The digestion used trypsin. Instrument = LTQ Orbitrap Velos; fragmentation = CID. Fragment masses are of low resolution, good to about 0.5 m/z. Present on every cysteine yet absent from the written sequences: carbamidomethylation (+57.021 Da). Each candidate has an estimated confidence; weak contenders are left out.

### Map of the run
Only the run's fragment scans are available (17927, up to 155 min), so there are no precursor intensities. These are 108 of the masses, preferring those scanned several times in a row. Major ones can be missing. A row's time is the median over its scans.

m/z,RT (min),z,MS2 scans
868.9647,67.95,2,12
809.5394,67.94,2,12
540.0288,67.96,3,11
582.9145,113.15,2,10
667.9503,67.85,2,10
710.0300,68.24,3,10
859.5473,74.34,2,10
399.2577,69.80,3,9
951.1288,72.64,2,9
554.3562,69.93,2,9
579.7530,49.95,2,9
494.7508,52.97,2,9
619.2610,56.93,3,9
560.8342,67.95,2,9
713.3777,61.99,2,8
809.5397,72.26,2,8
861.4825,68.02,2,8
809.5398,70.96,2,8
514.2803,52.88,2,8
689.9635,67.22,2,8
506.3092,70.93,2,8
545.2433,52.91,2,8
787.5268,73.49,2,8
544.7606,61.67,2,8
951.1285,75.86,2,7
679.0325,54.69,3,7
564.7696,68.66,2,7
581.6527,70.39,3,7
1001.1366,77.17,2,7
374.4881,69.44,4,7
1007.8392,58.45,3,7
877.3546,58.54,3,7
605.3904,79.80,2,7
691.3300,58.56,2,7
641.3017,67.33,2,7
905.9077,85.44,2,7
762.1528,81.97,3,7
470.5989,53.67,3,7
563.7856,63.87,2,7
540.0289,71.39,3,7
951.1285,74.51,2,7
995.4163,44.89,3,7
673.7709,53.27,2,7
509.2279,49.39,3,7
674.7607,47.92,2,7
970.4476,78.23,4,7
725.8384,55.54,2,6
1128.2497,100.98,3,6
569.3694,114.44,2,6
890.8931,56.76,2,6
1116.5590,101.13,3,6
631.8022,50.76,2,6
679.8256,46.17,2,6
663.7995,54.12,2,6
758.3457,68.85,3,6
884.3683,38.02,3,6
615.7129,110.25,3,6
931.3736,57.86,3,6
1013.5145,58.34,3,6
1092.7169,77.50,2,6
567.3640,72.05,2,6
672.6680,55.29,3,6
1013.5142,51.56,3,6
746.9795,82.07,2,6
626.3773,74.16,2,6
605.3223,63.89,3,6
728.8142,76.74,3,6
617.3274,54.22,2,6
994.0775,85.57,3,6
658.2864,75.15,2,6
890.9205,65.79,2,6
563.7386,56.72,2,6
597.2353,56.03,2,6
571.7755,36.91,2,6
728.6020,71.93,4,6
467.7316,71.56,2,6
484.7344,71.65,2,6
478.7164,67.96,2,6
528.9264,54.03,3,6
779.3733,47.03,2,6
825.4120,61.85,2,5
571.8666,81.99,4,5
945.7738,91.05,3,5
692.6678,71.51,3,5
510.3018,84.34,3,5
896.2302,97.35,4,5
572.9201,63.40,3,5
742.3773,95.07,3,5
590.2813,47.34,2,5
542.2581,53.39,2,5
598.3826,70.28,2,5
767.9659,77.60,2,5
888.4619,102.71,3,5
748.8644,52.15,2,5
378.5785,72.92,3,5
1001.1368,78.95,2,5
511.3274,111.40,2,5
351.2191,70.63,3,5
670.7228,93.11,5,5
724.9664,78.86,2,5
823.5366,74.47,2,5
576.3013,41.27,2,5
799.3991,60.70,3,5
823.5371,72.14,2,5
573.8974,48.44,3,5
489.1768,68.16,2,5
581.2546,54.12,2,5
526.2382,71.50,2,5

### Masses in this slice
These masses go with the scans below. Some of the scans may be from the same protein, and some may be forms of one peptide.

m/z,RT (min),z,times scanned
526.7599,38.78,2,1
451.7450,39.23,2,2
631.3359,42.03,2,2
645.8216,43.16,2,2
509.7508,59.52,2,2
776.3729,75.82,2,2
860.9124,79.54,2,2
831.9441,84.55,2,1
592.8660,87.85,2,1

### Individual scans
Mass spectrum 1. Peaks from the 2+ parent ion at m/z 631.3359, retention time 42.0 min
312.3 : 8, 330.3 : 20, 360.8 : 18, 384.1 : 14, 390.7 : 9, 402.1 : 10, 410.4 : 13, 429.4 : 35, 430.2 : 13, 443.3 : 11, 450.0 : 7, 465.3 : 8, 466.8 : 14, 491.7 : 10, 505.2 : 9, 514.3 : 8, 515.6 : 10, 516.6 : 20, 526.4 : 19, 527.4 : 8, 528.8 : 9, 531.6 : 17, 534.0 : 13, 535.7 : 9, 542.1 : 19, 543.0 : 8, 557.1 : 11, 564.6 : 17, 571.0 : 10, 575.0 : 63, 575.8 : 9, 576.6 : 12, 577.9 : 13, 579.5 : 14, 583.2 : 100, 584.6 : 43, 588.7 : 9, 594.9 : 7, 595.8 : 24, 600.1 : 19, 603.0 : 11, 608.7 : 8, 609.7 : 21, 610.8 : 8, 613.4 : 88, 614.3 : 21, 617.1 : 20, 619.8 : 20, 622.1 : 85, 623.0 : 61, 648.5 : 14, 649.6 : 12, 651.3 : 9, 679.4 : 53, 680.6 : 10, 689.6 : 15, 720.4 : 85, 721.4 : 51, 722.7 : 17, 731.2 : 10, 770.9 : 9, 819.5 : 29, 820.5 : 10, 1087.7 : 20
Assignments: 526.4 is y4 | 583.2 is y5 | 720.4 is y6 | 360.8 is y6 2+ | 819.5 is y7 | 410.4 is y7 2+ | 466.8 is y8 2+ | 575.0 is y10 2+ | 330.3 is b3 | 443.3 is b4 | 679.4 is b6 | 1087.7 is b10 | 312.3 is b3-H2O | 622.1 is prec-H2O 2+ | 527.4 is y4 isotope | 680.6 is b6 isotope | 721.4 is y6 isotope | 820.5 is y7 isotope
Best match: ISELVHGHVDR [99%]

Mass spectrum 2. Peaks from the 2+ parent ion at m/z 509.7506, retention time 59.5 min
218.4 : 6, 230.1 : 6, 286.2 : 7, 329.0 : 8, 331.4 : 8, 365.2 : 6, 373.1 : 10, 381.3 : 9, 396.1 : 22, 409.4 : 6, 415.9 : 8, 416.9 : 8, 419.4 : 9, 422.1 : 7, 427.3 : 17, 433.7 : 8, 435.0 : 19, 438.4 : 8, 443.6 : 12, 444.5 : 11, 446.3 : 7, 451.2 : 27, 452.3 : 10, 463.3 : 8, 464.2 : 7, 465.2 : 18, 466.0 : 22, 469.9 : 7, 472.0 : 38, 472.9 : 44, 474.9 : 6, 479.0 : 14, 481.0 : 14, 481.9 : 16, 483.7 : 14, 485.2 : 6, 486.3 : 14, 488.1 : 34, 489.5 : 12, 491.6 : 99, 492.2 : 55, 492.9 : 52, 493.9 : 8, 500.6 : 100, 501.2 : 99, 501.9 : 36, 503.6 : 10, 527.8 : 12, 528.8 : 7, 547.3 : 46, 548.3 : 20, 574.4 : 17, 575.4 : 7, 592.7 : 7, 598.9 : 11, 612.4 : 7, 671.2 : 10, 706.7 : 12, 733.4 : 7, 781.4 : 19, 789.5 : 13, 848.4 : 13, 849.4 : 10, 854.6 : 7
Assignments: 218.4 is y2 | 331.4 is y3 | 574.4 is y5 | 789.5 is y7 | 230.1 is b2 | 427.3 is b4-H2O | 485.2 is b5-NH3 | 671.2 is b6-NH3 | 500.6 is prec-H2O 2+ | 575.4 is y5 isotope
Best match: DNSQGWIAK [95%]

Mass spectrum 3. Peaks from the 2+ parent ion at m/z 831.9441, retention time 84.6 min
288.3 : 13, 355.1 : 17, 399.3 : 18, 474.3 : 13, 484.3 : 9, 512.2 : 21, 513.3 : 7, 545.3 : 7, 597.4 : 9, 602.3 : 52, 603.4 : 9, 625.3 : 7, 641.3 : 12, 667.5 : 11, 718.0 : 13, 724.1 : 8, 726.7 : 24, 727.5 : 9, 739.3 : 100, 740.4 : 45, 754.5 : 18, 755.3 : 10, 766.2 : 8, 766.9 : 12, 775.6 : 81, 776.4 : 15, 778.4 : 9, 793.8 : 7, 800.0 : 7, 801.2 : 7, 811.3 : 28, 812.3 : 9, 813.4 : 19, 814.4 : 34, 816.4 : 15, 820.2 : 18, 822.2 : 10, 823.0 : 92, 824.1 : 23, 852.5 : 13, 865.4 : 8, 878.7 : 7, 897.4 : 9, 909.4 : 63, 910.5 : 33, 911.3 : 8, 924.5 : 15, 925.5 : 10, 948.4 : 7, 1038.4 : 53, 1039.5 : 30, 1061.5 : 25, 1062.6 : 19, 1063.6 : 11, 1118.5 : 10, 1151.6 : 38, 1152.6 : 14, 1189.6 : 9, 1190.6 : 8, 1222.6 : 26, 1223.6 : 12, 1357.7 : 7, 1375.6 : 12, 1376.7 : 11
Assignments: 288.3 is y2 | 474.3 is y4 | 545.3 is y5 | 602.3 is y6 | 739.3 is y7 | 852.5 is y8 | 909.4 is y9 | 1038.4 is y10 | 1151.6 is y11 | 1222.6 is y12 | 775.6 is y15 2+ | 512.2 is b5 | 625.3 is b6 | 754.5 is b7 | 811.3 is b8 | 924.5 is b9 | 1061.5 is b10 | 1118.5 is b11 | 1189.6 is b12 | 1375.6 is b14 | 399.3 is y3-H2O | 667.5 is y13-H2O 2+ | 718.0 is y14-H2O 2+ | 1357.7 is b14-H2O | 484.3 is a5 | 823.0 is prec-H2O 2+ | 513.3 is b5 isotope | 603.4 is y6 isotope | 740.4 is y7 isotope | 755.3 is b7 isotope | 812.3 is b8 isotope | 910.5 is y9 isotope | 925.5 is b9 isotope | 1039.5 is y10 isotope | 1062.6 is b10 isotope | 1152.6 is y11 isotope | 1190.6 is b12 isotope | 1223.6 is y12 isotope | 1376.7 is b14 isotope
Best match: IPTEAIEGIHGAGELR [99%]

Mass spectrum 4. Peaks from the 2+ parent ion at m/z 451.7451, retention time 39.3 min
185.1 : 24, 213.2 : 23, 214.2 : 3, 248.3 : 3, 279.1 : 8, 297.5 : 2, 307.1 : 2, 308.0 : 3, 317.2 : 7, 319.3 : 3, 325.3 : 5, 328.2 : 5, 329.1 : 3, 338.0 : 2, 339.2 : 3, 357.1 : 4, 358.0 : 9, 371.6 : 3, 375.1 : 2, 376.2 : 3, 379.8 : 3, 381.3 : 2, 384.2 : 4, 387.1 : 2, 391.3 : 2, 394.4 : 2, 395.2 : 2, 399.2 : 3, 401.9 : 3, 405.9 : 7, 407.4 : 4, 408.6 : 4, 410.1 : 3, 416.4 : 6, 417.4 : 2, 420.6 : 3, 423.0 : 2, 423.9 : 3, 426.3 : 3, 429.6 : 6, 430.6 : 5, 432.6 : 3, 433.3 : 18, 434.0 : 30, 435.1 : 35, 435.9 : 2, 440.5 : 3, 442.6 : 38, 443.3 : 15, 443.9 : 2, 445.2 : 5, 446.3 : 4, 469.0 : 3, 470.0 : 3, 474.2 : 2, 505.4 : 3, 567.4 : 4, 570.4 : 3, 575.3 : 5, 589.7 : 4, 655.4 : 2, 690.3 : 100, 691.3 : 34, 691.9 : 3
Assignments: 248.3 is y2 | 474.2 is y4 | 575.3 is y5 | 690.3 is y6 | 213.2 is b2 | 328.2 is b3 | 655.4 is b6 | 279.1 is y5-H2O 2+ | 185.1 is a2 | 442.6 is prec-H2O 2+ | 691.3 is y6 isotope
Best match: LVDTPETK [95%]

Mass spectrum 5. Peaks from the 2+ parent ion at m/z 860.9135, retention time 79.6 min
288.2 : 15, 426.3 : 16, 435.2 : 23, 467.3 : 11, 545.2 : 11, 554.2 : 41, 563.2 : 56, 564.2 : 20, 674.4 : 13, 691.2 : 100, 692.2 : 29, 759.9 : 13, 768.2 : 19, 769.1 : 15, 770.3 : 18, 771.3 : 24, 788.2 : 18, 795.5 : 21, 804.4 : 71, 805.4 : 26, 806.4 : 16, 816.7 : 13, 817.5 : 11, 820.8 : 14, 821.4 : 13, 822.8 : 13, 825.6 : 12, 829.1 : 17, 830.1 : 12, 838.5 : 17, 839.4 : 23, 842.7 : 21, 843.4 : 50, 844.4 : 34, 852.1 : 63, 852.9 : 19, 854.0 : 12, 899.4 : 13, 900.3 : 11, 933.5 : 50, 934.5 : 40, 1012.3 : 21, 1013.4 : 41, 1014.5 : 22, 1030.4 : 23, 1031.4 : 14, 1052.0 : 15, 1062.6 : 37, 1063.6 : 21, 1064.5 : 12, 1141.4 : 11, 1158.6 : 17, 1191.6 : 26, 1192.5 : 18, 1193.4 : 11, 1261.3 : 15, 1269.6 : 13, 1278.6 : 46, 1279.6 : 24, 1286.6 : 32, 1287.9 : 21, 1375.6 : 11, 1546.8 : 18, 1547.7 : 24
Assignments: nothing assigned
Best match: not identified

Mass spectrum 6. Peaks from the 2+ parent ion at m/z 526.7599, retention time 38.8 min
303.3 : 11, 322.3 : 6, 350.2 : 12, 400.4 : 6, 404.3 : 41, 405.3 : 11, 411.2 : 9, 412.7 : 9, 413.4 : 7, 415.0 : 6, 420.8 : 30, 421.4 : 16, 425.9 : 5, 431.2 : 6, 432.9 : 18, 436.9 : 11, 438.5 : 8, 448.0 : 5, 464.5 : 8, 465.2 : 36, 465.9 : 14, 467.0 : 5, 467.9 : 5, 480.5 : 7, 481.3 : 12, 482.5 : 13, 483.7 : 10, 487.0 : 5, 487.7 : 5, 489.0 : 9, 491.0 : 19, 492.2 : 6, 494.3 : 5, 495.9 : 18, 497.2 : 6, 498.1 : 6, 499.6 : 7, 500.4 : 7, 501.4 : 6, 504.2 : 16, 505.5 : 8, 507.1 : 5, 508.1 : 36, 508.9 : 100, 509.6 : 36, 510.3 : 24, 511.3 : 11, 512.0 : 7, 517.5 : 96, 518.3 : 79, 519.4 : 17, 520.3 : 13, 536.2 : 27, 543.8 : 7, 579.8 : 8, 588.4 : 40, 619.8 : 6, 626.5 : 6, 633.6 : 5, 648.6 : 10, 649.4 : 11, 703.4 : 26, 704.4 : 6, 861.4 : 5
Assignments: 303.3 is y2 | 404.3 is y3 | 517.5 is y4 | 588.4 is y5 | 703.4 is y6 | 420.8 is y7 2+ | 350.2 is b3 | 465.2 is b4 | 536.2 is b5 | 649.4 is b6 | 861.4 is b8-NH3 | 405.3 is y3 isotope | 704.4 is y6 isotope
Best match: (pyro)-QTHDALTQR [99%]

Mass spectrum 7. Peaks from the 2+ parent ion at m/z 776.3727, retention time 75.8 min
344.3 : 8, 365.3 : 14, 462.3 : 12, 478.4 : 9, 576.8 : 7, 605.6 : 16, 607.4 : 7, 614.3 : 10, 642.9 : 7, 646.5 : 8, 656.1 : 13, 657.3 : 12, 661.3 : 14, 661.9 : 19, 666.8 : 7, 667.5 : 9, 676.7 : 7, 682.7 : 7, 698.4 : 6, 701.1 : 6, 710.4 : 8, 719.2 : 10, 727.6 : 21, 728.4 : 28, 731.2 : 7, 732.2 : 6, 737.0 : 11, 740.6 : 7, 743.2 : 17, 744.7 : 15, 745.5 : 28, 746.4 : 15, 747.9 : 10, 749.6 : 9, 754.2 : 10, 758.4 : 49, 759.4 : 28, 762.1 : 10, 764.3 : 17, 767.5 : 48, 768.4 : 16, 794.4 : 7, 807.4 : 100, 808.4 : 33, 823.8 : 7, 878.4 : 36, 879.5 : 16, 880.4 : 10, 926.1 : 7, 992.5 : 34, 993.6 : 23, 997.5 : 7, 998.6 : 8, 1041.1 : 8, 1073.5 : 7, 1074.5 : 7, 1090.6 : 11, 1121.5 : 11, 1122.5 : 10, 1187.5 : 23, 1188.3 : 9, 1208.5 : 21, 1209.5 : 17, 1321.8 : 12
Assignments: 365.3 is y3 | 478.4 is y4 | 710.4 is y6 | 807.4 is y7 | 878.4 is y8 | 992.5 is y9 | 1121.5 is y10 | 1208.5 is y11 | 1321.8 is y12 | 661.3 is y12 2+ | 344.3 is b3 | 745.5 is b7 | 1074.5 is b10 | 1187.5 is b11 | 657.3 is b6-NH3 | 728.4 is b7-NH3 | 767.5 is prec-H2O 2+ | 746.4 is b7 isotope | 808.4 is y7 isotope | 879.5 is y8 isotope | 993.6 is y9 isotope | 1122.5 is y10 isotope | 1188.3 is b11 isotope | 1209.5 is y11 isotope
Best match: TELSENAPTMIAM(ox)K [95%]

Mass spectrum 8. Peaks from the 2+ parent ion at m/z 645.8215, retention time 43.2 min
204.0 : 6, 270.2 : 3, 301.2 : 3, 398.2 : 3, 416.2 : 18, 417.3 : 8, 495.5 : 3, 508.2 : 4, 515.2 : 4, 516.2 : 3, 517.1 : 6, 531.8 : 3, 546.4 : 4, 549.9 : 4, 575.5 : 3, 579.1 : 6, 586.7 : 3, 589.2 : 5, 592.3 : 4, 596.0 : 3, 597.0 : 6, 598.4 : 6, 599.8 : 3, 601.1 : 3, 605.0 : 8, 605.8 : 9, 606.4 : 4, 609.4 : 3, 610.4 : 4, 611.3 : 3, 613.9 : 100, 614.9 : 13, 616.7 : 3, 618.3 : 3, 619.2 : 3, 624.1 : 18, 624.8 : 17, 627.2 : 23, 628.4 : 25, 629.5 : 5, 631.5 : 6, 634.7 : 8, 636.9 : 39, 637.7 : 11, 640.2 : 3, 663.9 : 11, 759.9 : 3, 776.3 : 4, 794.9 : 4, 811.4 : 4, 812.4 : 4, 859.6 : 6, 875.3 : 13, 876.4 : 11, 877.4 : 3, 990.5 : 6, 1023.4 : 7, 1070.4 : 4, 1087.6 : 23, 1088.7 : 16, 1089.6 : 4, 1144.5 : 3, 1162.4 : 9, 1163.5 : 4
Assignments: 204.0 is y2 | 416.2 is y4 | 990.5 is y9 | 1162.4 is y11 | 875.3 is b8 | 1087.6 is b10 | 398.2 is y4-H2O | 1070.4 is b10-NH3 | 636.9 is prec-H2O 2+ | 1088.7 is b10 isotope | 1163.5 is y11 isotope
Best match: KGDLTNM(ox)VPDGK [99%]

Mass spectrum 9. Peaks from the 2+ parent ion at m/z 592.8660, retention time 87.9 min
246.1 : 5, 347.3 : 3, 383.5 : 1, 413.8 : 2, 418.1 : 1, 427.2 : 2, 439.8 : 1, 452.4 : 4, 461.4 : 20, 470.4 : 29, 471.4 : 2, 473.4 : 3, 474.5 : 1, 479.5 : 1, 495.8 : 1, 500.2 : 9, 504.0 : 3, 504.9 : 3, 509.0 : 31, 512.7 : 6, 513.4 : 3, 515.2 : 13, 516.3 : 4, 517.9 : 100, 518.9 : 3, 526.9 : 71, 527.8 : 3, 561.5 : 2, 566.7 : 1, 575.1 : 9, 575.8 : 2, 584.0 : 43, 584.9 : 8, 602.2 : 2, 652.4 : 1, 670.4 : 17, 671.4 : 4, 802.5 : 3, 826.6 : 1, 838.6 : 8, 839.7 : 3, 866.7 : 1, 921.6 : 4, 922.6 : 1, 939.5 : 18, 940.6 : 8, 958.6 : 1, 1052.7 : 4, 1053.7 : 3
Assignments: 246.1 is y2 | 515.2 is y5 | 500.2 is y10 2+ | 470.4 is b5 | 670.4 is b7 | 939.5 is b10 | 1052.7 is y11-NH3 | 452.4 is b5-H2O | 921.6 is b10-H2O | 584.0 is prec-H2O 2+ | 471.4 is b5 isotope | 516.3 is y5 isotope | 671.4 is b7 isotope | 922.6 is b10-H2O isotope | 940.6 is b10 isotope | 1053.7 is y11-NH3 isotope
Best match: DAAVILSGVLVK [95%]

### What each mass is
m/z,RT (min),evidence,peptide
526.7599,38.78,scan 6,(pyro)-QTHDALTQR
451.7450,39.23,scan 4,LVDTPETK
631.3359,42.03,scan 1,ISELVHGHVDR
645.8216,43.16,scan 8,KGDLTNM(ox)VPDGK
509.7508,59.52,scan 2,DNSQGWIAK
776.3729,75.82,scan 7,TELSENAPTMIAM(ox)K
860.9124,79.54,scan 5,unknown
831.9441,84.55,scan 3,IPTEAIEGIHGAGELR
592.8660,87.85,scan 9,DAAVILSGVLVK